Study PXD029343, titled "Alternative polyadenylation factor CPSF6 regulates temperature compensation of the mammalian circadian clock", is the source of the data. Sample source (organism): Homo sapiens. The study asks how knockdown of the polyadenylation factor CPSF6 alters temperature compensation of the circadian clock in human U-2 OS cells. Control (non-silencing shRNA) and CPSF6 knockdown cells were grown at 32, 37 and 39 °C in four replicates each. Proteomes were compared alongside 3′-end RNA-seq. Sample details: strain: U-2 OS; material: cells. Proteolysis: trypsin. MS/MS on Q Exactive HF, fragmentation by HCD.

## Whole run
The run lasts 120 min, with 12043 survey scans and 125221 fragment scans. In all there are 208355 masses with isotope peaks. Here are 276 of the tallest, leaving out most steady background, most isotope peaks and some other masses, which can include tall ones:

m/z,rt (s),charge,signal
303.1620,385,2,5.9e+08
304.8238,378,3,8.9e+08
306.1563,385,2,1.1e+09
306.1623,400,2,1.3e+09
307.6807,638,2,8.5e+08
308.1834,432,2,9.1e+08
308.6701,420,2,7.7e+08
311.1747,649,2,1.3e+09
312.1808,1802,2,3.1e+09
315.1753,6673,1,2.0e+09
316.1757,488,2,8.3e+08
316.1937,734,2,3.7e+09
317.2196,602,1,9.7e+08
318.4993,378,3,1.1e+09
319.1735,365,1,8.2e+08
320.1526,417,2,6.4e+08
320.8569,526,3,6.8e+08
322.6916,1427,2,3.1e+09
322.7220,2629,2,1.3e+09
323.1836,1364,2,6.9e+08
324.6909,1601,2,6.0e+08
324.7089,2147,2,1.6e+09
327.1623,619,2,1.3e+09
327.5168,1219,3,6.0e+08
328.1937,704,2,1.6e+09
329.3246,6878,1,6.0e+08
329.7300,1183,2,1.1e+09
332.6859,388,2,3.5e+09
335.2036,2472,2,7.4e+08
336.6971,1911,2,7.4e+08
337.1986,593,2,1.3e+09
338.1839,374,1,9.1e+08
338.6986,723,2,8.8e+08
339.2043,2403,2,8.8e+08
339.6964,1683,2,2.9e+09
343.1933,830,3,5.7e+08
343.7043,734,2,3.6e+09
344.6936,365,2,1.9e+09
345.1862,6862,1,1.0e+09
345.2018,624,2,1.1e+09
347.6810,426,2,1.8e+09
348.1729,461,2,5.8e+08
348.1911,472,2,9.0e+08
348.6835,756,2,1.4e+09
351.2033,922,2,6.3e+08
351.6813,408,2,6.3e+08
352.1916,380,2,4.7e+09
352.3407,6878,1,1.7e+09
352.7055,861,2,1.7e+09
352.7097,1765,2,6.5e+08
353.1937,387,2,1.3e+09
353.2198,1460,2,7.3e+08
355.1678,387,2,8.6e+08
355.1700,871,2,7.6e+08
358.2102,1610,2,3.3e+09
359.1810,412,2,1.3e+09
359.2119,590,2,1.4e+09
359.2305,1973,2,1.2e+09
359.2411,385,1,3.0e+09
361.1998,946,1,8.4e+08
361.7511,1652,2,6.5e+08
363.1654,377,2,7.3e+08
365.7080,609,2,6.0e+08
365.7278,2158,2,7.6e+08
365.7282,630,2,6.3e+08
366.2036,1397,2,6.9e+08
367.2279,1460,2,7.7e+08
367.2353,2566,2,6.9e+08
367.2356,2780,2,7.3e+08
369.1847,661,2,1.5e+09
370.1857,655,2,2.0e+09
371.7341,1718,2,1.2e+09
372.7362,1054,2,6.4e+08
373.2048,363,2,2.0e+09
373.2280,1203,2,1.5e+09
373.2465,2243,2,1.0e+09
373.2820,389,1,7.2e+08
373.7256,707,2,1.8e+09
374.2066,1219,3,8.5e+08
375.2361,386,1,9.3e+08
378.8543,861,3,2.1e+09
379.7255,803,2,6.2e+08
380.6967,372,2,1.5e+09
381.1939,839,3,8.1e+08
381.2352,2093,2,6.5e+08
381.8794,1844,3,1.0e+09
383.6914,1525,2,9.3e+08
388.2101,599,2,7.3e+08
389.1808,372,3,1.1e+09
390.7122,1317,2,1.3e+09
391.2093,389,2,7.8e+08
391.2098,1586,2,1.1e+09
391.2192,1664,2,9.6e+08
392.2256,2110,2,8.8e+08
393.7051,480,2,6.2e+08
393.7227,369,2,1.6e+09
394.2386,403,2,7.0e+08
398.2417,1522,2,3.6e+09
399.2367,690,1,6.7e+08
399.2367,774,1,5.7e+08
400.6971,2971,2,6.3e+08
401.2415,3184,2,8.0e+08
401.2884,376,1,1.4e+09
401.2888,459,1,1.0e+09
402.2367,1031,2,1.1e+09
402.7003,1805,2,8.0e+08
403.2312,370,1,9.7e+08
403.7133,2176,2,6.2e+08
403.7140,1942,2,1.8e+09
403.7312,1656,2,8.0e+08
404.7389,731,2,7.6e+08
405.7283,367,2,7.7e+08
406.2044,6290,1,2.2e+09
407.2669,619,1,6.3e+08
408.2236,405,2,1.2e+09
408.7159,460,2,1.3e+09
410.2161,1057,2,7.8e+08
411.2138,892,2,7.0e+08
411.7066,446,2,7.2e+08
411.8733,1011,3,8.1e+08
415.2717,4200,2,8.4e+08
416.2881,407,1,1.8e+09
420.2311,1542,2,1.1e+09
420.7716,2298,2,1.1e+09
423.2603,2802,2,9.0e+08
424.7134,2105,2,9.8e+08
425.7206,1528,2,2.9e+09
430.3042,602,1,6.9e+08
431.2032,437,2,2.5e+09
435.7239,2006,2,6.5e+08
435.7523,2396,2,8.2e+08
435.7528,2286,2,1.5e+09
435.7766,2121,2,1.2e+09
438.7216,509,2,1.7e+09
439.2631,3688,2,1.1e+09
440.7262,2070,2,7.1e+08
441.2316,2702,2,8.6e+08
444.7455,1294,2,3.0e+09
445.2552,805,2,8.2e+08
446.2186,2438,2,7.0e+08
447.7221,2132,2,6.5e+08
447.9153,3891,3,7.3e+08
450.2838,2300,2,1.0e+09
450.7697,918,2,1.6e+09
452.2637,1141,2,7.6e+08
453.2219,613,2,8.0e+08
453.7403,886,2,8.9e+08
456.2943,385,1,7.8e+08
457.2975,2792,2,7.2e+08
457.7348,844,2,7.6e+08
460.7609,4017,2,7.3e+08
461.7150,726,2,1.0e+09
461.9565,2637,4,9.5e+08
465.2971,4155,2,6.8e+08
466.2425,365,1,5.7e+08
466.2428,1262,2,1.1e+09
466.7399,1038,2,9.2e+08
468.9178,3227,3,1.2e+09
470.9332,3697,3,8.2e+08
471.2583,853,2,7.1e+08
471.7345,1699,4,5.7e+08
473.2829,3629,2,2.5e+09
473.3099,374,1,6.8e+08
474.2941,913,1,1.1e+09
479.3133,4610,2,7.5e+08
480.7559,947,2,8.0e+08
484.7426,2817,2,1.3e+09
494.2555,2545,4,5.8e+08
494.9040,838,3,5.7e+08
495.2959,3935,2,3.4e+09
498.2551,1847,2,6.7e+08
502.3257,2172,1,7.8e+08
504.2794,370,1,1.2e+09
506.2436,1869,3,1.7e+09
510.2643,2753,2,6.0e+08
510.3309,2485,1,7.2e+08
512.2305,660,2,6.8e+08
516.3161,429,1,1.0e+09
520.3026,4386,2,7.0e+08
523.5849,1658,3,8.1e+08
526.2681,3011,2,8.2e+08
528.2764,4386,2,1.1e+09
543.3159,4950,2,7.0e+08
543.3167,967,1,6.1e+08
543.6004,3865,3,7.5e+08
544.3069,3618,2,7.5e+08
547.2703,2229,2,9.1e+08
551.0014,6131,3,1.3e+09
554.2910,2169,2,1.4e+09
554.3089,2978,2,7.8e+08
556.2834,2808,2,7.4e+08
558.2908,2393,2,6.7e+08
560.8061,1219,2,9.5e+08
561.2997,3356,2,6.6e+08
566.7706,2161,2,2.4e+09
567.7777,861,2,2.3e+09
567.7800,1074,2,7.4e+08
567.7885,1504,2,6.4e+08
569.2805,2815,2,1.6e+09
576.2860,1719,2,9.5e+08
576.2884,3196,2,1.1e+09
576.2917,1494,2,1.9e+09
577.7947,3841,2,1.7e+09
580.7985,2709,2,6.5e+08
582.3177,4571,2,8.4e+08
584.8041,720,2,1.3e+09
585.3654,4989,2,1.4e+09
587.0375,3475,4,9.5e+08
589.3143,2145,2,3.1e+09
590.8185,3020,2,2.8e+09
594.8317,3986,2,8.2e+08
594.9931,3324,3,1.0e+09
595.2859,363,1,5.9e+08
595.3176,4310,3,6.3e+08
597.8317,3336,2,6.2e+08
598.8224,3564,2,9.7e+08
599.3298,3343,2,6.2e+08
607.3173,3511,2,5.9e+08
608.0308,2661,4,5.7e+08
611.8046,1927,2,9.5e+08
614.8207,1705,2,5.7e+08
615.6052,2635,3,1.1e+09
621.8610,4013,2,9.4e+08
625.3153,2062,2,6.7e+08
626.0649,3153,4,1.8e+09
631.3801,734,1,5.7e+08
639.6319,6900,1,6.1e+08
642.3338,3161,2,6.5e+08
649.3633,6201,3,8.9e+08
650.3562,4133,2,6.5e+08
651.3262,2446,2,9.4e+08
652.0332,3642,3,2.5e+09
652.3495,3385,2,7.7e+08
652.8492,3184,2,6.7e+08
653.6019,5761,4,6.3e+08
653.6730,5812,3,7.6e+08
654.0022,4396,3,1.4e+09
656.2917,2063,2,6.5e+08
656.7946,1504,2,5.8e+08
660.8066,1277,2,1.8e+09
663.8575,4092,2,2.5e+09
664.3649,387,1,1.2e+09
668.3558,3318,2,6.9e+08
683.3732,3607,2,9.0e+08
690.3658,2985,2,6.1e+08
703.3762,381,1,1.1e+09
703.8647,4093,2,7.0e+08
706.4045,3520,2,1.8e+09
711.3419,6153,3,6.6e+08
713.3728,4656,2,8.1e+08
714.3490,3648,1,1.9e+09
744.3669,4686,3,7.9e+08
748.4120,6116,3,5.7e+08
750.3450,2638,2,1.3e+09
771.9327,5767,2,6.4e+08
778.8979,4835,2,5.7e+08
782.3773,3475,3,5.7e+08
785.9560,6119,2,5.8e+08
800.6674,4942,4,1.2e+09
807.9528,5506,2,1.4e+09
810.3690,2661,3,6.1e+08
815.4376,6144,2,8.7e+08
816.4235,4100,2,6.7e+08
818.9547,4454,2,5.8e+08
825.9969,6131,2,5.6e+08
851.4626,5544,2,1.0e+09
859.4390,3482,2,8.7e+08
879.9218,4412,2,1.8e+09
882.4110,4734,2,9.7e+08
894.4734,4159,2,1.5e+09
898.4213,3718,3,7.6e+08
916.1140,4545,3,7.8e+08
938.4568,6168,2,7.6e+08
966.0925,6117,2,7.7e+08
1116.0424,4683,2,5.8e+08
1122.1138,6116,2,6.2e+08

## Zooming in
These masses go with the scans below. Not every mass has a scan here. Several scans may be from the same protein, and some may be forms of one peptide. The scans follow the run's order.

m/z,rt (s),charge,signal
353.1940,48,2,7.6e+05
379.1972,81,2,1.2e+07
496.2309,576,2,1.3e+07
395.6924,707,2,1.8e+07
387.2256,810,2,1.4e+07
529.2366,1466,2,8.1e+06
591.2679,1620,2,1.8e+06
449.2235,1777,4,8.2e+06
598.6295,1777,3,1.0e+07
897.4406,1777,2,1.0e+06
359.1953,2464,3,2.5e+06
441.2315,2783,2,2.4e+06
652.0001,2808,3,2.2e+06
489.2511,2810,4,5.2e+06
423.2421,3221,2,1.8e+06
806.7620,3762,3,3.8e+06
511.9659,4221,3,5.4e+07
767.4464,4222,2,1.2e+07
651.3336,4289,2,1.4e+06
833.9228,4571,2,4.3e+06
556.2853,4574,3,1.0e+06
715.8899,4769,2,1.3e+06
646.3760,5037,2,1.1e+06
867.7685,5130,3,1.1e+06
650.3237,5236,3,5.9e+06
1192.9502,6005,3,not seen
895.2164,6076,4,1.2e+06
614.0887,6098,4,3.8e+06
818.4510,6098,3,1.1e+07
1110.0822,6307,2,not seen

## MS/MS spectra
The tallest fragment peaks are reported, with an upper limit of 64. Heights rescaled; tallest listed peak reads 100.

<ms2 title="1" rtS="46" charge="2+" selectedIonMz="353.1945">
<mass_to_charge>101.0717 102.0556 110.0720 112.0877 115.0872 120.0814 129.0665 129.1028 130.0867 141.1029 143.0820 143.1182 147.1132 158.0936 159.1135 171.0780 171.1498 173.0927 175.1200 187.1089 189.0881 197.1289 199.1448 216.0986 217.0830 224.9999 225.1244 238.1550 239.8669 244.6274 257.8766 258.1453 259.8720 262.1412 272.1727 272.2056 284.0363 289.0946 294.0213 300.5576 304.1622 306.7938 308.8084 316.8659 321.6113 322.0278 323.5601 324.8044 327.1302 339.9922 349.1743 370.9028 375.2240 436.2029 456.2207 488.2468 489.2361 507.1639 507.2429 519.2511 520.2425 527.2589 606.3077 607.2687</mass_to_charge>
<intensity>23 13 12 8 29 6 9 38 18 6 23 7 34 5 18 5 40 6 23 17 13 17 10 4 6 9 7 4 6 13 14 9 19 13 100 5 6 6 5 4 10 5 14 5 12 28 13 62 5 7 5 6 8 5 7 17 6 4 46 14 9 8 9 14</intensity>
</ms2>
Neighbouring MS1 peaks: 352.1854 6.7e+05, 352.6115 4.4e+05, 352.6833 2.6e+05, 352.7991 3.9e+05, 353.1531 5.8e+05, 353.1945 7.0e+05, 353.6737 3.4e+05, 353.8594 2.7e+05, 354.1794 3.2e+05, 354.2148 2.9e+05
First choice: VVASSDK
P(correct): 0.99
Alternative assignments: n/a
Matched peaks: 507.24 y5; 171.15 a2; 129.10 y1-H2O; 147.11 y1; 130.09 y1-NH3; 262.14 y2; 199.14 b2; 606.31 y6; 258.15 int(VAS); 489.24 y5-H2O; 349.17 y3; 436.20 y4

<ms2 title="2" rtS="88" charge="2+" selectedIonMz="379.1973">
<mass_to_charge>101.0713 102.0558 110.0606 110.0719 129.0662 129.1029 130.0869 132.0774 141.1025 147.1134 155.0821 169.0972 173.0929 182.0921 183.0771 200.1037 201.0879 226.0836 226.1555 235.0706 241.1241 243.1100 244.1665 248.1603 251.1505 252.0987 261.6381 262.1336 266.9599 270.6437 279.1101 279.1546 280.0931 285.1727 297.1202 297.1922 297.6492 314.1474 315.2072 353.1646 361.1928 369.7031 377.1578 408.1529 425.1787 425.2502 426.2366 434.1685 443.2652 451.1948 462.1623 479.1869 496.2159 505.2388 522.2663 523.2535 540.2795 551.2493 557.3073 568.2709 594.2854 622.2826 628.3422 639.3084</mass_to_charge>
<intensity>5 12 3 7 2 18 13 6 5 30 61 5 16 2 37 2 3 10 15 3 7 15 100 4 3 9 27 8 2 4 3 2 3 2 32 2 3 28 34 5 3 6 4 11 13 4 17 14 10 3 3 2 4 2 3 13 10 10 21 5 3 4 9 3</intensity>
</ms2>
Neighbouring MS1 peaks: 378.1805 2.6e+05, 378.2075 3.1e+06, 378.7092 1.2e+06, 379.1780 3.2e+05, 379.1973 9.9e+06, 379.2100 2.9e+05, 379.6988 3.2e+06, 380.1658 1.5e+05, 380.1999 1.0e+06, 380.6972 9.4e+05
First choice: EANQAPK
P(correct): 0.99
Alternative assignments: n/a
Matched peaks: 244.17 y2; 183.08 b2-H2O; 315.21 y3; 297.12 b3-H2O; 147.11 y1; 314.15 int(ANQ); 557.31 y5; 129.10 y1-H2O; 426.24 y4-NH3; 173.09 a2; 226.16 y2-H2O; 243.11 int(NQ); 130.09 y1-NH3; 425.18 b4-H2O; 102.06 a1; 443.27 y4; 540.28 y5-NH3; 628.34 y6; 169.10 int(AP); 101.07 imm(Q); 141.10 int(AP-CO); 496.22 b5-H2O; 425.25 y4-H2O; 270.64 y5-NH3^2+; 201.09 b2; 200.10 int(QA); 297.19 y3-H2O; 279.15 y5^2+

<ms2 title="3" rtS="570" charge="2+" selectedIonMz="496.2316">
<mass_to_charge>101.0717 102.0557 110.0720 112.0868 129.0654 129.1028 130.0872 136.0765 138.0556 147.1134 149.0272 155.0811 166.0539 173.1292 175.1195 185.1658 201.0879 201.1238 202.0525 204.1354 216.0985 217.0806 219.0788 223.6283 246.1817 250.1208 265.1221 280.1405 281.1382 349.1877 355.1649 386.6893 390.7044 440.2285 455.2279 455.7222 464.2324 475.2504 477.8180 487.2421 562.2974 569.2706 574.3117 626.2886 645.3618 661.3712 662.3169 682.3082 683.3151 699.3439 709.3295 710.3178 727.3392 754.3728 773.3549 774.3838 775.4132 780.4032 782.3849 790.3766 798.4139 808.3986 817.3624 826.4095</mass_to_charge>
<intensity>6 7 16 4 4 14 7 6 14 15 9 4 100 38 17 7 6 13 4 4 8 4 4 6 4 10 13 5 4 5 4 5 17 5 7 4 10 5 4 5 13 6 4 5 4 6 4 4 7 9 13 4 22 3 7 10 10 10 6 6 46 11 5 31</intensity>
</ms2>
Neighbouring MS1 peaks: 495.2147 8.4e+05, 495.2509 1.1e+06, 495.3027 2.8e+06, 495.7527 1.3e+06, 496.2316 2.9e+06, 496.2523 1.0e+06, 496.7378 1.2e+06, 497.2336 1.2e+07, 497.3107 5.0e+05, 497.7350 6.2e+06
First choice: RPGEEGTVM[Oxidation]
P(correct): 0.99
Alternative assignments: n/a
Matched peaks: 166.05 y1; 798.41 a8; 826.41 b8; 727.34 b7; 265.12 y2; 201.12 y2-CH4SO; 709.33 b7-H2O; 808.40 b8-H2O; 464.23 precursor-CH4SO^2+; 699.34 a7; 102.06 imm(E); 569.27 b5; 626.29 b6; 440.23 b4; 355.16 b7-H2O^2+; 710.32 b7-NH3; 112.09 imm(R-NH3)

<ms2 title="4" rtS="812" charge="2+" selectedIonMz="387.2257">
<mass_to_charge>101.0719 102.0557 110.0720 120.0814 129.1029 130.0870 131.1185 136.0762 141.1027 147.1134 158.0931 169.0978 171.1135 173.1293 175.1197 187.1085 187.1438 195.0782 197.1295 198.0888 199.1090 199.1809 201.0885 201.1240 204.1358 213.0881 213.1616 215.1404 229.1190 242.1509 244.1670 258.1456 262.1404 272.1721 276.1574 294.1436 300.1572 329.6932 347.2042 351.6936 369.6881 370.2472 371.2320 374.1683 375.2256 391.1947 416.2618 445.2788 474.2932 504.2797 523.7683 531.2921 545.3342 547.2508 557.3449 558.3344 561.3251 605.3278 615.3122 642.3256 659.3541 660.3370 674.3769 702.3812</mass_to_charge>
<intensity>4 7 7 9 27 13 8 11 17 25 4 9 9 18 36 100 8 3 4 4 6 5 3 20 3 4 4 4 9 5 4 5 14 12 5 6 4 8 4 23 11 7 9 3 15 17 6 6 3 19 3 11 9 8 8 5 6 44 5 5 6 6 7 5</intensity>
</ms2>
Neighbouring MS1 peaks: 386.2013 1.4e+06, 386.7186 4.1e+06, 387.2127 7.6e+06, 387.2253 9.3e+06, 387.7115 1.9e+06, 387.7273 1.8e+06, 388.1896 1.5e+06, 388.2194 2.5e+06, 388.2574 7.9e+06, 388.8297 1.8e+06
First choice: VEAVVEK
P(correct): 0.99
Alternative assignments: n/a
Matched peaks: 129.10 y1-H2O; 147.11 y1; 201.12 a2; 375.23 y3; 130.09 y1-NH3; 545.33 y5; 229.12 b2; 102.06 imm(E); 674.38 y6; 276.16 y2; 258.15 y2-H2O; 300.16 b3; 474.29 y4

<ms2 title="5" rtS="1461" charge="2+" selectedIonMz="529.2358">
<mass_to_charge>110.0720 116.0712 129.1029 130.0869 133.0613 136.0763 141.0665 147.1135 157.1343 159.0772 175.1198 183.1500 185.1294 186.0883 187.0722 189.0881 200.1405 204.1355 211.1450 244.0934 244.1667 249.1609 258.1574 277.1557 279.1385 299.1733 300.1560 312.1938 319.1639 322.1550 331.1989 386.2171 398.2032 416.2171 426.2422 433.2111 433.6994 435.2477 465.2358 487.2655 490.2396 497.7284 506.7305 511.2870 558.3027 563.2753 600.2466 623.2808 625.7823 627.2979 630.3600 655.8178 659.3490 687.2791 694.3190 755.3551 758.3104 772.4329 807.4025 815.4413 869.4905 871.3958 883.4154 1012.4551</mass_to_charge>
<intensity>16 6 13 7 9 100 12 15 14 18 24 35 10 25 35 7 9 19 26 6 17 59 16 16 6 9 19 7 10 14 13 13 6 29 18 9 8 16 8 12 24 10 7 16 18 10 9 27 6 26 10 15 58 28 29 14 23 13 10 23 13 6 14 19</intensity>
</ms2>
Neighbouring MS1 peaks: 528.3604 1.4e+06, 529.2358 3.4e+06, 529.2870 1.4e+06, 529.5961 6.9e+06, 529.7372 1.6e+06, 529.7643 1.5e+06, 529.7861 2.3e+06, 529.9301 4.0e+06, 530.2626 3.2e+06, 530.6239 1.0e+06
First choice: GELASYDM[Oxidation]R
P(correct): 0.99
Alternative assignments: n/a
Matched peaks: 136.08 imm(Y); 187.07 b2; 694.32 y6-CH4SO; 687.28 y5; 623.28 y5-CH4SO; 175.12 y1; 758.31 y6; 300.16 b3; 159.08 a2; 258.16 y2-CH4SO; 322.16 y2; 807.40 y7-CH4SO; 600.25 y4; 871.40 y7
Probable second peptide in the scan: YLANIEQQHGNSGR (3+), giving 277.16 b2; 490.24 y5; 627.30 y6; 755.36 y7; 883.42 y8; 1012.46 y9

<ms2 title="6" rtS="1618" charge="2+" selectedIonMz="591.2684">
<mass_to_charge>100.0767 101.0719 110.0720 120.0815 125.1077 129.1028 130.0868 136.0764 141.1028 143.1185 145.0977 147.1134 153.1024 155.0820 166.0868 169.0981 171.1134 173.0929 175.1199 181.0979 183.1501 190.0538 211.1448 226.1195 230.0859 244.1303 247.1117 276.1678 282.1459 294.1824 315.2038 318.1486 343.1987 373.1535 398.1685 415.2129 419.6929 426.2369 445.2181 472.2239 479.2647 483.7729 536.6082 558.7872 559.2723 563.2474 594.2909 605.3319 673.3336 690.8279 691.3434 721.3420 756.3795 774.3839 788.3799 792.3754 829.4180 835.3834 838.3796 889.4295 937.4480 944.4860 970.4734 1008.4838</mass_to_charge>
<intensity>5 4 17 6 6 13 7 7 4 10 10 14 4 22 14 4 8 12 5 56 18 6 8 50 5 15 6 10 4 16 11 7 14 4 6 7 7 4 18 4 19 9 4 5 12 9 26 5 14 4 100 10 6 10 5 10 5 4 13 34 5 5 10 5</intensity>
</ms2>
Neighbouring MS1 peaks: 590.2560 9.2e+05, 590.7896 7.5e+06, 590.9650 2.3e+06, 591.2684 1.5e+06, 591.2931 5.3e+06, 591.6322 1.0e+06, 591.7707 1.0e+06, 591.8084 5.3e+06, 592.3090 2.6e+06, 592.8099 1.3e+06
First choice: [Acetyl]-M[Oxidation]YHSLSETR
P(correct): 0.90
Alternative assignments: n/a
Matched peaks: 110.07 imm(H); 559.27 precursor-CH4SO^2+; 276.17 y2; 136.08 imm(Y); 415.21 y7^2+; 190.05 b1; 175.12 y1; 829.42 y7; 605.33 y5
Probable second peptide in the scan: ATAVM[Oxidation]PDGQFK (2+), giving 147.11 y1; 173.09 b2; 244.13 b3; 294.18 y2; 343.20 b4; 479.26 y4; 594.29 y5; 691.34 y6; 838.38 y7; 937.45 y8; 1008.48 y9

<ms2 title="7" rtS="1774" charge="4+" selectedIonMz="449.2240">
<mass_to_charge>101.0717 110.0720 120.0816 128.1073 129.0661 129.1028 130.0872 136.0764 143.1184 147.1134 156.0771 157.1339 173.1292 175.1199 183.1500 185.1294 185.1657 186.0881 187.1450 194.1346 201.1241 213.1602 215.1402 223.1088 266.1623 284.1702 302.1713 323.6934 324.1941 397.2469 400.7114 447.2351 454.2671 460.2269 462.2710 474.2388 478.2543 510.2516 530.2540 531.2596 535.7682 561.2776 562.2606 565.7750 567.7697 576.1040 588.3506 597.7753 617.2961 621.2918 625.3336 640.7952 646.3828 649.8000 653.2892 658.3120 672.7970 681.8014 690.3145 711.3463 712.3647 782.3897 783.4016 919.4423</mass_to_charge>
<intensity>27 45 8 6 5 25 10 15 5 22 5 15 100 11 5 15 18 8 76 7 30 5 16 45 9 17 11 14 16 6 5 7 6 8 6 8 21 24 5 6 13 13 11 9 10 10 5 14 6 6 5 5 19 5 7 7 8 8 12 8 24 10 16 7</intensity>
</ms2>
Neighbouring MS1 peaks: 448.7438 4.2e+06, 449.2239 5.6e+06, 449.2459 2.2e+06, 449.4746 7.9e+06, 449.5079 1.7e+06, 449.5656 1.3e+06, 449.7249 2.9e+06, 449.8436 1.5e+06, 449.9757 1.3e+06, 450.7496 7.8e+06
First choice: TVTLGQAGM[Oxidation]HATYYHK
P(correct): 0.99
Alternative assignments: n/a
Matched peaks: 173.13 a2; 110.07 imm(H); 201.12 b2; 101.07 imm(Q); 129.10 y1-H2O; 147.11 y1; 284.17 y2; 136.08 imm(Y); 597.78 y10^2+; 690.31 y12^2+; 302.17 b3; 562.26 y9^2+; 130.09 y1-NH3; 782.39 y6; 565.78 y10-CH4SO^2+; 266.16 y2-H2O; 711.35 y5; 681.80 y12-NH3^2+; 460.23 y7^2+; 919.44 y7; 658.31 y12-CH4SO^2+; 653.29 y11-NH3^2+; 447.24 y3; 397.25 b4-H2O; 454.27 b5-H2O; 530.25 y9-CH4SO^2+

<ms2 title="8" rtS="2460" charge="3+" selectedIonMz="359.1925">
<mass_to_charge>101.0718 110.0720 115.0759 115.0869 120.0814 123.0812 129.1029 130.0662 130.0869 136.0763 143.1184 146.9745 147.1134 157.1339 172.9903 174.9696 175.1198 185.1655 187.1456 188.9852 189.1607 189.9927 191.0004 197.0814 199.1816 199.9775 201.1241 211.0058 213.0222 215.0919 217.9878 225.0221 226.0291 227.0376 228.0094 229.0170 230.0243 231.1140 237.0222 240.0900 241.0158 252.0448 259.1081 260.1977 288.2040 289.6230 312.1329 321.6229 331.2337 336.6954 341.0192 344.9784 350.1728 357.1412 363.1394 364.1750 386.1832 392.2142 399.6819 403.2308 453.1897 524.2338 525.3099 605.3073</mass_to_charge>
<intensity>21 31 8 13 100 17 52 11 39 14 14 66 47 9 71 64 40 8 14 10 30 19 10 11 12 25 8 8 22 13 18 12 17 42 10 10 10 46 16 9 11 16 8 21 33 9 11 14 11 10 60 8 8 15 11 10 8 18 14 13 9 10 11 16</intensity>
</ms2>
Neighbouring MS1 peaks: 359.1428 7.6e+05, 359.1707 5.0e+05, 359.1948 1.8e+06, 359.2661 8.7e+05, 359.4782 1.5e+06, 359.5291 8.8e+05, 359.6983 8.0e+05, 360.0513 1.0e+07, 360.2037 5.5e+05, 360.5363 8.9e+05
First choice: QFQFGHALK
P(correct): 0.90
Alternative assignments: n/a
Matched peaks: 120.08 imm(F); 129.10 y1-H2O; 147.11 y1; 130.09 y1-NH3; 110.07 imm(H); 260.20 y2; 101.07 a1; 392.21 y7-NH3^2+; 399.68 b7-H2O^2+; 525.31 y5; 331.23 y3; 364.18 b6-H2O^2+; 336.70 y6^2+; 386.18 b3-H2O; 259.11 b2-NH3

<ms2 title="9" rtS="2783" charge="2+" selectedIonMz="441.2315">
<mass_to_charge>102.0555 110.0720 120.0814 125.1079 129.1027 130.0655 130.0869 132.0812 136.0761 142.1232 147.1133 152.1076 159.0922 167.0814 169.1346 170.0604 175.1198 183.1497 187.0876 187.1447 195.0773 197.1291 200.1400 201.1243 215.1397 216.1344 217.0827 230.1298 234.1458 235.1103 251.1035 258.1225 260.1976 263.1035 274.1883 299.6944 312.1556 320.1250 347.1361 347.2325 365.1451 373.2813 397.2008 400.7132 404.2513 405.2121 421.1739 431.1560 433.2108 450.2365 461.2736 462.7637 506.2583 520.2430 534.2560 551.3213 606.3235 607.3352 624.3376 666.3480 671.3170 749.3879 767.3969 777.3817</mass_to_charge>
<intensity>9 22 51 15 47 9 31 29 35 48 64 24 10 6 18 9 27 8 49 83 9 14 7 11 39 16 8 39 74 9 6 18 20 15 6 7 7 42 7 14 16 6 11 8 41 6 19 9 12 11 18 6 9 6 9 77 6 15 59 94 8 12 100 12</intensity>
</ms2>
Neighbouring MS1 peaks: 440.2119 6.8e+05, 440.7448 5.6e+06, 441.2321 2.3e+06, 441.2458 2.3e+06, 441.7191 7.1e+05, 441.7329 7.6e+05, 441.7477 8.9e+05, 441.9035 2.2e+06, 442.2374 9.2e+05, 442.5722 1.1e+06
First choice: AWYSNIK
P(correct): 0.95
Alternative assignments: n/a
Matched peaks: 147.11 y1; 624.34 y5; 129.10 y1-H2O; 230.13 a2; 136.08 imm(Y); 130.09 y1-NH3; 260.20 y2; 461.27 y4; 258.12 b2; 365.15 int(YSN); 397.20 y6-NH3^2+; 159.09 imm(W); 347.14 int(YSN-H2O); 606.32 y5-H2O

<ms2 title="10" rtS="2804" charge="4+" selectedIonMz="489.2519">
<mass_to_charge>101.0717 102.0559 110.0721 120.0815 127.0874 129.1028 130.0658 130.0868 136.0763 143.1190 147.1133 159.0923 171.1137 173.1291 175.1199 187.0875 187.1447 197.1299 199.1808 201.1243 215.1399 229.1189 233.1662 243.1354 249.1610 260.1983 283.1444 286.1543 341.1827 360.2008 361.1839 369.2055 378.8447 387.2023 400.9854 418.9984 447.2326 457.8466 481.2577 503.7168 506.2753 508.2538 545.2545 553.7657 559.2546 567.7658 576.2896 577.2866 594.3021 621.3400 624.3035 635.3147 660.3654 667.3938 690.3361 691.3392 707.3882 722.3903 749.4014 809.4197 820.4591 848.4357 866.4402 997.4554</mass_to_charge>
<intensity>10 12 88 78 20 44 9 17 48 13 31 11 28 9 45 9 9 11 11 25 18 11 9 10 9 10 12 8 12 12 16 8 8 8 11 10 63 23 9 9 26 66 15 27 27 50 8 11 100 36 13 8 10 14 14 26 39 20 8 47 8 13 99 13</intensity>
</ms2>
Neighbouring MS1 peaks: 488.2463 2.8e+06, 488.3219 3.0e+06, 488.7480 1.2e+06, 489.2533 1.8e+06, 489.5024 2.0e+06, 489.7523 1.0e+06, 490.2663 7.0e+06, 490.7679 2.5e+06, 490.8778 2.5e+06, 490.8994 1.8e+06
First choice: KSDVEDHSVHLLFSANR
P(correct): 0.90
Alternative assignments: n/a
Matched peaks: 594.30 y5; 110.07 imm(H); 120.08 imm(F); 447.23 y4; 567.77 b10^2+; 175.12 y1; 707.39 y6; 559.25 b10-NH3^2+; 997.46 b9; 624.30 b11^2+; 360.20 y3; 102.06 imm(E); 378.84 b10^3+; 576.29 y5-H2O

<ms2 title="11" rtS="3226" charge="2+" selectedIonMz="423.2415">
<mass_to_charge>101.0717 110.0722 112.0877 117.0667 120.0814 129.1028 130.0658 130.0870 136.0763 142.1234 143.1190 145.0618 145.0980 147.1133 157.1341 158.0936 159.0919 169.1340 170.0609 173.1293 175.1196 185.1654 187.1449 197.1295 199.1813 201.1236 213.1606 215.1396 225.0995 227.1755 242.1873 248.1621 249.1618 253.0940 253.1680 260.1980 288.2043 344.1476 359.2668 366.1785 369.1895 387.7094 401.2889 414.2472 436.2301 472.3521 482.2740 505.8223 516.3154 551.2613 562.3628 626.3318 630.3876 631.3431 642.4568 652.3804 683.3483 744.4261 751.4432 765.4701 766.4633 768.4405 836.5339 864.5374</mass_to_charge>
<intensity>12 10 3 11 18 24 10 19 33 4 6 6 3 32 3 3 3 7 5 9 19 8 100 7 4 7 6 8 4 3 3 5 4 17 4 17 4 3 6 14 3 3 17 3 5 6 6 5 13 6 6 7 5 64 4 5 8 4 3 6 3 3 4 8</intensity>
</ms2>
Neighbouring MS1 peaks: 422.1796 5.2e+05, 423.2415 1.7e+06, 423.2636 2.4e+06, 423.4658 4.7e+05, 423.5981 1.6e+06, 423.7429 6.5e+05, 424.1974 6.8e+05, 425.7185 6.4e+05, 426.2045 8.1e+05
First choice: TIDDLLR
P(correct): 0.99
Alternative assignments: n/a
Matched peaks: 187.14 a2; 631.34 y5; 175.12 y1; 401.29 y3; 516.32 y4; 215.14 b2; 197.13 b2-H2O; 288.20 y2; 744.43 y6; 344.15 int(IDD); 112.09 imm(R-NH3); 158.09 y1-NH3

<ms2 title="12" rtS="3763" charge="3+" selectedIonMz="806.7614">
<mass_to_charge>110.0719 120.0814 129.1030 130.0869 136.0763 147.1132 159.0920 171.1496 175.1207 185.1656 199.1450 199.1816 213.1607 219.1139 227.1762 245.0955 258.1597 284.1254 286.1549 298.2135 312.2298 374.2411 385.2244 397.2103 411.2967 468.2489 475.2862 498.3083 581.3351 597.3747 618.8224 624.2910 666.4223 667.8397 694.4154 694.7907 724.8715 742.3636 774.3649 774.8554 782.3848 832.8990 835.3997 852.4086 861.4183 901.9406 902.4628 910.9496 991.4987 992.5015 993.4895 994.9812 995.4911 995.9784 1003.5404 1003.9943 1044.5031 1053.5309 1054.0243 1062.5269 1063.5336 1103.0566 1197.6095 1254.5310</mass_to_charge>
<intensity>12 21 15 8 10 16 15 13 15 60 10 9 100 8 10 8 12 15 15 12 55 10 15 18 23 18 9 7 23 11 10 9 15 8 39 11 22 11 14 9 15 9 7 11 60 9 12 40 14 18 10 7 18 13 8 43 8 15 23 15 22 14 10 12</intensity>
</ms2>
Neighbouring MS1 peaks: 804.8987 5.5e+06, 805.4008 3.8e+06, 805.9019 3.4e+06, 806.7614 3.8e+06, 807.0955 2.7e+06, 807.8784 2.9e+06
First choice: no reliable match

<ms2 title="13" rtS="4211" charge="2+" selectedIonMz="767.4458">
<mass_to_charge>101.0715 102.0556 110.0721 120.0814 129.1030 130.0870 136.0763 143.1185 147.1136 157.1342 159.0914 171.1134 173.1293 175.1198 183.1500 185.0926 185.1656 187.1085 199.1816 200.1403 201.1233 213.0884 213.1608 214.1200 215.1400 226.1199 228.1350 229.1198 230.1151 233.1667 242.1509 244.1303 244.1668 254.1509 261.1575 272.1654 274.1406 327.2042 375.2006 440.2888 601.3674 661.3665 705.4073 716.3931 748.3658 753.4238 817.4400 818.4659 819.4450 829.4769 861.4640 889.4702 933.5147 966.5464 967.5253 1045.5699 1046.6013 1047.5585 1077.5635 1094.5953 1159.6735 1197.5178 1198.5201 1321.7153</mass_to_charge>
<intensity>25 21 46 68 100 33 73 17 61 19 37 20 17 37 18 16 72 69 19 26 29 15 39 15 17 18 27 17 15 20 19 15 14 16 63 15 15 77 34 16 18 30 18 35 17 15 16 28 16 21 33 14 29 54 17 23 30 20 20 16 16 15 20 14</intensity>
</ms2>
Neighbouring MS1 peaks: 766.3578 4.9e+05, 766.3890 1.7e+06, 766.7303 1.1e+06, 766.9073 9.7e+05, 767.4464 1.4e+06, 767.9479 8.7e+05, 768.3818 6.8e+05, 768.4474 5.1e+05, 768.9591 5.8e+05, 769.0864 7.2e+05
First choice: LVNLQHLDLLNNK
P(correct): 0.99
Alternative assignments: n/a
Matched peaks: 129.10 y1-H2O; 327.20 b3; 185.17 a2; 261.16 y2; 147.11 y1; 966.55 y8; 110.07 imm(H); 213.16 b2; 716.39 y6; 375.20 y3; 130.09 y1-NH3; 661.37 y11^2+; 1046.60 b9; 933.51 b8; 201.12 int(LD-CO); 228.14 int(NL); 200.14 int(NL-CO); 101.07 imm(Q); 829.48 y7; 1077.56 y9-NH3; 242.15 int(LQ); 705.41 b6; 601.37 y5; 229.12 int(LD); 1094.60 y9; 440.29 b4; 1159.67 b10; 214.12 int(VN); 244.13 y2-NH3; 1321.72 y11

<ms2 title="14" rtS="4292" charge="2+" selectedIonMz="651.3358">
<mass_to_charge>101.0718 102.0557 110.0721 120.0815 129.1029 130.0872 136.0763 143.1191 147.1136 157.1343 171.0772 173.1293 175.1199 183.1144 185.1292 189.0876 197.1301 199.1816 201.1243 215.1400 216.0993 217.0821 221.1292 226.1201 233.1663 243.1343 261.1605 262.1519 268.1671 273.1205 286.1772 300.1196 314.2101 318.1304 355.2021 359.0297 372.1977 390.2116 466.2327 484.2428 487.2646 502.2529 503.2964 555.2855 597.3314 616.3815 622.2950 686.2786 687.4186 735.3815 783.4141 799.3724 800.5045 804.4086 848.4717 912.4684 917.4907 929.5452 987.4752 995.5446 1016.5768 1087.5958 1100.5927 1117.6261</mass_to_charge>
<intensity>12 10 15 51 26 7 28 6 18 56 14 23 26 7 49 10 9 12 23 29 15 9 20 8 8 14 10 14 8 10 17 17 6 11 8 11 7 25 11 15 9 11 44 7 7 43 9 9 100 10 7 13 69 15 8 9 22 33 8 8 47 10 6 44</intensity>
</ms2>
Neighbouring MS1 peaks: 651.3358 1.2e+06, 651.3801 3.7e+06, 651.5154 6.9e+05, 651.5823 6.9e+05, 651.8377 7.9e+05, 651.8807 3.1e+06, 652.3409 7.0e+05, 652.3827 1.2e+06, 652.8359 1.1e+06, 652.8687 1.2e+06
First choice: ELFLIM[Oxidation]NSYR
P(correct): 0.99
Alternative assignments: n/a
Matched peaks: 120.08 imm(F); 503.30 b4; 616.38 b5; 215.14 a2; 136.08 imm(Y); 175.12 y1; 390.21 b3; 243.13 b2; 799.37 y6; 102.06 a1; 735.38 y6-CH4SO; 622.30 y5-CH4SO; 912.47 y7; 995.54 y8-CH4SO; 848.47 y7-CH4SO; 372.20 b3-H2O
Probable second peptide in the scan: ALTSEIALLQSR (2+), giving 185.13 b2; 262.15 y2; 286.18 b3; 502.25 b5; 687.42 y6; 800.50 y7; 929.55 y8; 1016.58 y9; 1117.63 y10

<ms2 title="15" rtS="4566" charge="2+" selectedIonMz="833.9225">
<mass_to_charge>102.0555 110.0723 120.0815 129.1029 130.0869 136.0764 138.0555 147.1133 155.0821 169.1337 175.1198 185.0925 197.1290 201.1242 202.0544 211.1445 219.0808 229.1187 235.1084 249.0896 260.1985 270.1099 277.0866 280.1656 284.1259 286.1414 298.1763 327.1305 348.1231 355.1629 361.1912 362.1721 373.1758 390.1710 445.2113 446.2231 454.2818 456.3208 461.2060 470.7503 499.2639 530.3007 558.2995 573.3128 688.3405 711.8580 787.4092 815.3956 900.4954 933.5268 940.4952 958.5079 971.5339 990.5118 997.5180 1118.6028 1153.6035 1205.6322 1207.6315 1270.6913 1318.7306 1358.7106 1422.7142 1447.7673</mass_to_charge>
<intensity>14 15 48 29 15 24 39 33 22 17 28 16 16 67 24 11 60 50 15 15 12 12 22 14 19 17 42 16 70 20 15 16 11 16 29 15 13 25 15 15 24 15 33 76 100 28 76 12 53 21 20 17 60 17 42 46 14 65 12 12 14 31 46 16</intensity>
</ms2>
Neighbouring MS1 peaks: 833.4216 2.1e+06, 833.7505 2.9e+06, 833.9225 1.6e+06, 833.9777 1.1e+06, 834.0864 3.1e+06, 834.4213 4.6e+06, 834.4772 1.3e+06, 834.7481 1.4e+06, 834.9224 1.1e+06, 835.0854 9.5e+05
First choice: MLPGDGVGPELM[Oxidation]HAVK
P(correct): 0.90
Alternative assignments: n/a
Matched peaks: 1422.71 y14; 997.52 y9; 147.11 y1; 1358.71 y14-CH4SO; 129.10 y1-H2O; 711.86 y14^2+; 499.26 y9^2+; 940.50 y8; 130.09 y1-NH3; 470.75 y8^2+; 110.07 imm(H); 102.06 imm(E); 1153.60 y11; 454.28 y4

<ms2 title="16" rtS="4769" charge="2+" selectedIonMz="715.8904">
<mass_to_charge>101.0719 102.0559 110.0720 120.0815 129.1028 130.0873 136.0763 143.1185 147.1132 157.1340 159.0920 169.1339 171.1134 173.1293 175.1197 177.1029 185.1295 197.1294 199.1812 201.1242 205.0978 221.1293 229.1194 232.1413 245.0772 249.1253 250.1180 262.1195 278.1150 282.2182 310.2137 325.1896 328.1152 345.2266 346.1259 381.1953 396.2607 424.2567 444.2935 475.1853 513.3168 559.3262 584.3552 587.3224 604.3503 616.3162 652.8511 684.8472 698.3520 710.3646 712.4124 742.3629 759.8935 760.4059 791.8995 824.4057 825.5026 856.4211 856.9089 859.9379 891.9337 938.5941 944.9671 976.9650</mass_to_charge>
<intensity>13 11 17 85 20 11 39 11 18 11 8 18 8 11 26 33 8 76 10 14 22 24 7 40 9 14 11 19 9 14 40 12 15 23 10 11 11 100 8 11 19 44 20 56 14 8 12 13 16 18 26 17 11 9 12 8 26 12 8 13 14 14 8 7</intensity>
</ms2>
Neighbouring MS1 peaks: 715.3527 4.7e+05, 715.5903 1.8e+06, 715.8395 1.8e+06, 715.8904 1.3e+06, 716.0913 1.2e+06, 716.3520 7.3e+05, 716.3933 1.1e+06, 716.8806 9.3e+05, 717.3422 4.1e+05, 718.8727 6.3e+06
First choice: DETFLLQAPLQR
P(correct): 0.99
Alternative assignments: n/a
Matched peaks: 120.08 imm(F); 175.12 y1; 825.50 y7; 712.41 y6; 584.36 y5; 513.32 y4; 328.12 b3-H2O; 101.07 imm(Q); 475.19 b4-H2O; 102.06 imm(E); 346.13 b3; 245.08 b2

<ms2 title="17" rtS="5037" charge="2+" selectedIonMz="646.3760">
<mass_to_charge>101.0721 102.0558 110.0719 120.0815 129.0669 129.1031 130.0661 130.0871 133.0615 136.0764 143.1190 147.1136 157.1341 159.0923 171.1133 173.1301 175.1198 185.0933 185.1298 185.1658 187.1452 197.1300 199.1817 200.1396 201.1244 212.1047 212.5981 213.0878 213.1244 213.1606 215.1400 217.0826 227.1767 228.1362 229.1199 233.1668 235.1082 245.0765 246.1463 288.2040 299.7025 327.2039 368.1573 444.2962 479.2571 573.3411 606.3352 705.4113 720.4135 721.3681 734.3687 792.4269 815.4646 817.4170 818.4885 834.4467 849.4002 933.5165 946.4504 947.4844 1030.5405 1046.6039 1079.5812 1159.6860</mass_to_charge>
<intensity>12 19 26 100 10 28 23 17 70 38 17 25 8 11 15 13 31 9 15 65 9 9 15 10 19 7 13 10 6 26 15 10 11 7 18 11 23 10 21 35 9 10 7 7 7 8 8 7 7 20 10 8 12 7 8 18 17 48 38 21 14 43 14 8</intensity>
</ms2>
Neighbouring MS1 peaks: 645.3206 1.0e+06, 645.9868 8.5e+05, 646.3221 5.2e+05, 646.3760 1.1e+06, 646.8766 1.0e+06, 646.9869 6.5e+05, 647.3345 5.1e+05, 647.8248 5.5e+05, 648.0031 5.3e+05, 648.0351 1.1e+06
Against scan 13, this peptide measures about 242.14 Da lighter. Shared peaks include scan 13's b2, b3, b6, b8, b9 and b10. Shifted by that mass: that scan's y3 to 133.06 (y1 here), y11 to 1079.58 (y9 here).
First choice: LVNLQHLDLLN
P(correct): 0.99
Alternative assignments: n/a
Matched peaks: 133.06 y1; 185.17 a2; 933.52 b8; 1046.60 b9; 110.07 imm(H); 213.16 b2; 246.15 y2; 834.45 y7-H2O; 229.12 y2-NH3; 1079.58 y9; 101.07 imm(Q); 327.20 b3; 1159.69 b10; 818.49 b7; 228.14 y2-H2O; 705.41 b6

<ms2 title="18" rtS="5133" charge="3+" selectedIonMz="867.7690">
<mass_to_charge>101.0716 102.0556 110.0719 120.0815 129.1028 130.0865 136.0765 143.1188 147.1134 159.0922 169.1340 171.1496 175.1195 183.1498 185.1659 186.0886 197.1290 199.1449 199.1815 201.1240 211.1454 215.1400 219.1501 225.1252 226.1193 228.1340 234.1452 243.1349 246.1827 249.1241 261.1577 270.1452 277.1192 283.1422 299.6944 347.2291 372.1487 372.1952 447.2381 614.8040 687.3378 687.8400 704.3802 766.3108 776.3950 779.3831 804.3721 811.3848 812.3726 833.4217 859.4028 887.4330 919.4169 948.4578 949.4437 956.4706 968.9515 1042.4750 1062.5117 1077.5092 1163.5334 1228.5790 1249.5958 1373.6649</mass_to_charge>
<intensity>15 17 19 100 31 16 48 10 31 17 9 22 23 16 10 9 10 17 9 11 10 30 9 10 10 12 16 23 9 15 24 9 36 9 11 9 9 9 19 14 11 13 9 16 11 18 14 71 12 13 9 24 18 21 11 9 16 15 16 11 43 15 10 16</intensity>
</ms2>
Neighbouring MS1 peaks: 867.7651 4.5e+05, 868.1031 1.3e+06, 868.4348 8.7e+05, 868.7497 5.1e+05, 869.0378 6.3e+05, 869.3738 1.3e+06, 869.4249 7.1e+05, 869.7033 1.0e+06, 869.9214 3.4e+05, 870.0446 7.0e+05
First choice: VVGQQDLM[Oxidation]INNPLSQDEGSLWNK
P(correct): 0.90
Alternative assignments: n/a
Matched peaks: 1163.53 y10; 147.11 y1; 129.10 y1-H2O; 261.16 y2; 887.43 b8; 171.15 a2; 948.46 y8; 447.24 y3; 102.06 imm(E); 199.14 b2; 159.09 imm(W); 130.09 y1-NH3; 1373.66 y12; 101.07 imm(Q); 1228.58 b11; 833.42 y7; 687.84 y12^2+ isotope; 687.34 y12^2+; 704.38 y6

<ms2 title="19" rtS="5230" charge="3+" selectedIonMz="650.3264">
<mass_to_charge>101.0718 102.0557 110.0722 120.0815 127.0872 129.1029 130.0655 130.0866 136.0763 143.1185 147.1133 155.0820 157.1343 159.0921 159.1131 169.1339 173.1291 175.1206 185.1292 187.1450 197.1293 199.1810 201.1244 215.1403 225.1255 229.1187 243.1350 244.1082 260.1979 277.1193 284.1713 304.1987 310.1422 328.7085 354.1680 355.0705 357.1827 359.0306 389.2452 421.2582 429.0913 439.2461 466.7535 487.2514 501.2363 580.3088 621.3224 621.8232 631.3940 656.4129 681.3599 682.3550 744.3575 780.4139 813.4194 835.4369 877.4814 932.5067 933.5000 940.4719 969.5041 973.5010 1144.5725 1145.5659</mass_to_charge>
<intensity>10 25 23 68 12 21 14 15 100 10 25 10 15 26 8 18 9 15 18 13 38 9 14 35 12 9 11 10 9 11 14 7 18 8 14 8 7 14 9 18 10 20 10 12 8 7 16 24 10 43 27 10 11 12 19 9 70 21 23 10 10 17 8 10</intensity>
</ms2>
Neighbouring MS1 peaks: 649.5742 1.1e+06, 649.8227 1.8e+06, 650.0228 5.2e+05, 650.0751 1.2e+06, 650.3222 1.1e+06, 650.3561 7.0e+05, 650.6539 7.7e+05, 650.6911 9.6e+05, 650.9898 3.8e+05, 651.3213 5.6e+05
First choice: IAQDLEM[Oxidation]YGVNYFEIK
P(correct): 0.90
Alternative assignments: n/a
Matched peaks: 136.08 imm(Y); 120.08 imm(F); 681.36 y5-H2O; 147.11 y1; 102.06 imm(E); 129.10 y1-H2O; 813.42 y6; 185.13 b2; 130.09 y1-NH3; 157.13 a2; 969.50 y8; 101.07 imm(Q); 682.36 y5-NH3; 389.25 y3; 260.20 y2

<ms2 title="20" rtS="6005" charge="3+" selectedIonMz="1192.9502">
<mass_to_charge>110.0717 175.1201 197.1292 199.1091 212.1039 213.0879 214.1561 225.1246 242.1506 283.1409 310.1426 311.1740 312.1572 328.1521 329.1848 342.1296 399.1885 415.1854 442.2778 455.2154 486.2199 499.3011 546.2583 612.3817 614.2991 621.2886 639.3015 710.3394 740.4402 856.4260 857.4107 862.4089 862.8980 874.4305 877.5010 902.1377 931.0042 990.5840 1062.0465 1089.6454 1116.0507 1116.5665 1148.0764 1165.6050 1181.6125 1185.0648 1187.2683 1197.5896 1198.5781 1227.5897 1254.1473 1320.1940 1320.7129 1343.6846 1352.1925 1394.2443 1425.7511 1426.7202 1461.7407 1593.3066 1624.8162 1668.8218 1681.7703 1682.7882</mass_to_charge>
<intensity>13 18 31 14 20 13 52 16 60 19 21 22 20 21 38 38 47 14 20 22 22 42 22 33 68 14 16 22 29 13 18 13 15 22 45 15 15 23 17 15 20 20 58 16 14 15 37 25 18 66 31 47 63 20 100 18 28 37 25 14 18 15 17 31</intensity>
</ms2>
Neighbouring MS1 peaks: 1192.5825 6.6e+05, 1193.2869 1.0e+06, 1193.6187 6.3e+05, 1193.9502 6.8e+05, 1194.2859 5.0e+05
First choice: QLSPTEAFPVLVGDM[Oxidation]DNSGSLNAQVIHQLGPGLR
P(correct): 0.99
Alternative assignments: n/a
Matched peaks: 1352.19 y26^2+; 242.15 b2; 1148.08 y22^2+; 214.16 a2; 1320.19 y26-CH4SO^2+; 399.19 int(PTEA); 877.50 y8; 499.30 y5; 329.18 b3; 1187.27 precursor-NH3^3+; 612.38 y6; 1254.15 y24^2+; 197.13 int(PV); 740.44 y7; 1425.75 y27^2+; 1197.59 y23^2+; 990.58 y9; 546.26 int(PTEAF); 311.17 b3-H2O; 710.34 b7-NH3; 874.43 b8; 310.14 int(PTE-H2O); 328.15 int(PTE); 312.16 b3-NH3; 212.10 int(GPG); 1343.68 y26-NH3^2+; 442.28 y4; 1624.82 y31^2+; 857.41 b8-NH3; 175.12 y1; 1062.05 y20^2+; 225.12 b2-NH3; 1165.61 b11-H2O; 639.30 b6-NH3; 1089.65 y10; 931.00 y18^2+; 199.11 int(PT); 415.19 int(SPTE); 110.07 imm(H); 856.43 b8-H2O

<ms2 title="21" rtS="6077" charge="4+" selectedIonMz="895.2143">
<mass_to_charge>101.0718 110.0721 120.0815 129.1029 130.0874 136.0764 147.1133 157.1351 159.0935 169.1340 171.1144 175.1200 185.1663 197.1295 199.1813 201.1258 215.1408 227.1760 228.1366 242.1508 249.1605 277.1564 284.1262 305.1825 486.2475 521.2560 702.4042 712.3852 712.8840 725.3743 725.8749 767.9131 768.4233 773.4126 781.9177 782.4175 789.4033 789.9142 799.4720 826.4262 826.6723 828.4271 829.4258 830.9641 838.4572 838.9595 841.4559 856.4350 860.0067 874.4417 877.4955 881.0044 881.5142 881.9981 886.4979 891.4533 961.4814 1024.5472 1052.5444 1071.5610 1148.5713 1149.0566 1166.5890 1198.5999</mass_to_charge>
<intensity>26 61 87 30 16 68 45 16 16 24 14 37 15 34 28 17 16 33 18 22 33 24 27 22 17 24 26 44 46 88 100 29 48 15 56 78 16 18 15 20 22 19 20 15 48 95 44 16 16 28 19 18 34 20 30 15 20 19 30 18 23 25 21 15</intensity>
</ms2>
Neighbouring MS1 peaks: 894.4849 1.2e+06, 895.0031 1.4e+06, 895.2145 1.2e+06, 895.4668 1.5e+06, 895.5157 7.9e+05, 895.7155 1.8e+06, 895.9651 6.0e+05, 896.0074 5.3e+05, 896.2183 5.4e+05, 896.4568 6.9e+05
First choice: QLSPTEAFPVLVGDM[Oxidation]DNSGSLN[Deamidated]AQVIHQLGPGLR
P(correct): 0.35
Alternative assignments: QLSPTEAFPVLVGDM[Oxidation]DNSGSLNAQ[Deamidated]VIHQLGPGLR (0.10); QLSPTEAFPVLVGDM[Oxidation]DNSGSLNAQVIHQLGPGLR picked at isotope +1 (0.05); other (0.50)
Matched peaks (best match): 120.08 imm(F); 110.07 imm(H); 175.12 y1; 1052.54 b10-H2O; 874.44 b8; 101.07 a1; 702.40 y13^2+; 1148.57 y22^2+; 242.15 b2; 1166.59 b11-NH3; 877.50 y8; 856.44 b8-H2O; 830.96 y16^2+

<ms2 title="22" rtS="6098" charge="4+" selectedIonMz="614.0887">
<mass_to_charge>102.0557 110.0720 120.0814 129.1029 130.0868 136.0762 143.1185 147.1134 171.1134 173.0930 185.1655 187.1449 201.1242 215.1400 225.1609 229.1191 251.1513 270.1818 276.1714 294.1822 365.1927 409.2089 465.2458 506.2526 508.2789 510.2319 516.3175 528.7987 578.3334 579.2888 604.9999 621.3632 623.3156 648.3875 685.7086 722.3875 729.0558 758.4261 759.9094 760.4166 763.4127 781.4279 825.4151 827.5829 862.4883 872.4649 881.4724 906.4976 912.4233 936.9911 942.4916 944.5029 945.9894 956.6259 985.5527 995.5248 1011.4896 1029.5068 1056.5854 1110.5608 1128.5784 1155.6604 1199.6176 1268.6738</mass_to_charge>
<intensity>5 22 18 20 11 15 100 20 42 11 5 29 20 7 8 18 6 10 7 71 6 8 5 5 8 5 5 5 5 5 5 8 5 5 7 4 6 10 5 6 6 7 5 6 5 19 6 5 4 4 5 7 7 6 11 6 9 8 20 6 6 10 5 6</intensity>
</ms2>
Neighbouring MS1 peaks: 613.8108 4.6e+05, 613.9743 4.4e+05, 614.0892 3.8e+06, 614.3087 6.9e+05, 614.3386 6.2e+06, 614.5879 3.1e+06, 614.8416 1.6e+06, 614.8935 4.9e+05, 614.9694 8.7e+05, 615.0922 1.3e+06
First choice: GLVETAAHLGYSVVAINHIVDFK
P(correct): 0.99
Alternative assignments: n/a
Matched peaks: 143.12 a2; 294.18 y2; 171.11 b2; 110.07 imm(H); 147.11 y1; 201.12 int(VE-CO); 1056.59 y9; 129.10 y1-H2O; 872.46 y7; 229.12 int(VE); 120.08 imm(F); 136.08 imm(Y); 173.09 int(TA); 985.55 y8; 130.09 y1-NH3; 270.18 b3; 758.43 y6; 1155.66 y10; 621.36 y5; 409.21 y3; 508.28 y4; 685.71 y19^3+; 276.17 y2-H2O; 781.43 y14^2+; 251.15 int(HL); 365.19 int(INH); 578.33 y10^2+; 102.06 imm(E); 906.50 y16^2+; 1199.62 b12; 528.80 y9^2+; 465.25 int(HIVD)

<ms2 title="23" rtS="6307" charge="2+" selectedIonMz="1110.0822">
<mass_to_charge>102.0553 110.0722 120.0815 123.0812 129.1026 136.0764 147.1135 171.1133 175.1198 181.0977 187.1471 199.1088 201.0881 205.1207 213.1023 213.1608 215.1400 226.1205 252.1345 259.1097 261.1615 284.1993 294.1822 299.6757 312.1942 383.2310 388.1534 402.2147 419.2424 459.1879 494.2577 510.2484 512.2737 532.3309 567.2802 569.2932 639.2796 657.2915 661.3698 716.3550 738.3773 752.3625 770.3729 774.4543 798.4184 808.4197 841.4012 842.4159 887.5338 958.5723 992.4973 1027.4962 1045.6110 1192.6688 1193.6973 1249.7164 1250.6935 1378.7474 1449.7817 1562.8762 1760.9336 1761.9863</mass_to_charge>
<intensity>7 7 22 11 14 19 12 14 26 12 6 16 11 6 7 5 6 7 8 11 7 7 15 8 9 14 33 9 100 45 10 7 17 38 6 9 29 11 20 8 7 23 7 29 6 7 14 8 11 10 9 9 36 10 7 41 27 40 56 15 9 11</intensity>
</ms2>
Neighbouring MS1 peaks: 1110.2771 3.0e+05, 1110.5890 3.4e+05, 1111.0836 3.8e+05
First choice: [Gln->pyro-Glu]-QFEAPTLAEGFSAILEIPFR
P(correct): 0.99
Alternative assignments: n/a
Matched peaks: 419.24 y3; 1449.78 y13; 459.19 b4; 1249.72 y11; 1378.75 y12; 532.33 y4; 1045.61 y9; 388.15 b3; 639.28 b6-H2O; 774.45 y6; 175.12 y1; 752.36 b7-H2O; 120.08 imm(F); 661.37 y5; 512.27 int(PTLAE); 199.11 int(PT); 1562.88 y14; 294.18 int(PTL-H2O); 841.40 b8; 171.11 int(PT-CO); 383.23 int(APTL); 181.10 int(PT-H2O); 657.29 b6; 887.53 y7; 201.09 int(EA); 259.11 b2; 958.57 y8; 1192.67 y10; 402.21 y3-NH3; 1027.50 b10; 1760.93 y16; 569.29 int(PTLAEG); 312.19 int(PTL); 770.37 b7; 102.06 imm(E); 187.15 int(TL-CO); 215.14 int(TL)

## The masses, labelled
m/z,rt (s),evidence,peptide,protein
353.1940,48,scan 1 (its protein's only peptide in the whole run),VVASSDK,CREBBP (rests on one peptide)
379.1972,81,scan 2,EANQAPK,LRRC59
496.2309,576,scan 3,RPGEEGTVM[Oxidation],TOMM40
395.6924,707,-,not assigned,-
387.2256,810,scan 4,VEAVVEK,PNKP
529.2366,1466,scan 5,GELASYDM[Oxidation]R,IDH3B
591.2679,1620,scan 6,[Acetyl]-M[Oxidation]YHSLSETR,TBC1D5
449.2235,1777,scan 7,TVTLGQAGM[Oxidation]HATYYHK,TOMM40
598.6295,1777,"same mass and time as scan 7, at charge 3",TVTLGQAGM[Oxidation]HATYYHK,TOMM40
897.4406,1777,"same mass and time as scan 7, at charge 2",TVTLGQAGM[Oxidation]HATYYHK,TOMM40
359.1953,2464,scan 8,QFQFGHALK,AGPS
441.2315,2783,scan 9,AWYSNIK,TBC1D5
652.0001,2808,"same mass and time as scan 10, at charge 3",KSDVEDHSVHLLFSANR,DTYMK
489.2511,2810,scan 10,KSDVEDHSVHLLFSANR,DTYMK
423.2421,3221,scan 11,TIDDLLR,RAD18
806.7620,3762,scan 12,not assigned,-
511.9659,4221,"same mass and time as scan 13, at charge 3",LVNLQHLDLLNNK,LRRC59
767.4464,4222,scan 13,LVNLQHLDLLNNK,LRRC59
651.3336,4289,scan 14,ELFLIM[Oxidation]NSYR,UTP25
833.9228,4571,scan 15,MLPGDGVGPELM[Oxidation]HAVK,IDH3B
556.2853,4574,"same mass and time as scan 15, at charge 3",MLPGDGVGPELM[Oxidation]HAVK,IDH3B
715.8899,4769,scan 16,DETFLLQAPLQR,TAF4
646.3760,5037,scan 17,LVNLQHLDLLN,LRRC59
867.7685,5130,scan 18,VVGQQDLM[Oxidation]INNPLSQDEGSLWNK,TBC1D5
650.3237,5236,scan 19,IAQDLEM[Oxidation]YGVNYFEIK,RDX
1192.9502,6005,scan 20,QLSPTEAFPVLVGDM[Oxidation]DNSGSLNAQVIHQLGPGLR,TOMM40
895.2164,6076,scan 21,QLSPTEAFPVLVGDM[Oxidation]DNSGSLN[Deamidated]AQVIHQLGPGLR (only a guess),"TOMM40, if the peptide is right"
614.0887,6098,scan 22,GLVETAAHLGYSVVAINHIVDFK,RPP30
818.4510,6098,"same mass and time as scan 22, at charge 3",GLVETAAHLGYSVVAINHIVDFK,RPP30
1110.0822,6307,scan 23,[Gln->pyro-Glu]-QFEAPTLAEGFSAILEIPFR,PNKP

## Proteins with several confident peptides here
- Scans 2, 13 and 17: 3 peptides of Leucine-rich repeat-containing protein 59 (LRRC59, Q96AG4). These scans cover residues 84-96 and 220-226 of its 307 residues.
- Scans 3, 7 and 20: 3 peptides of Mitochondrial import receptor subunit TOM40 homolog (TOMM40, O96008). These scans cover residues 140-173, 240-248 and 262-277 of its 361 residues. Scan 21 may belong here too.
- Scans 4 and 23: 2 peptides of Bifunctional polynucleotide phosphatase/kinase (PNKP, Q96T60). These scans cover residues 236-242 and 485-504 of its 521 residues.
- Scans 5 and 15: 2 peptides of Isocitrate dehydrogenase [NAD] subunit beta, mitochondrial (IDH3B, O43837). These scans cover residues 53-68 and 123-131 of its 385 residues.
- Scans 6, 9 and 18: 3 peptides of TBC1 domain family member 5 (TBC1D5, Q92609). These scans cover residues 1-9, 114-120 and 130-152 of its 795 residues.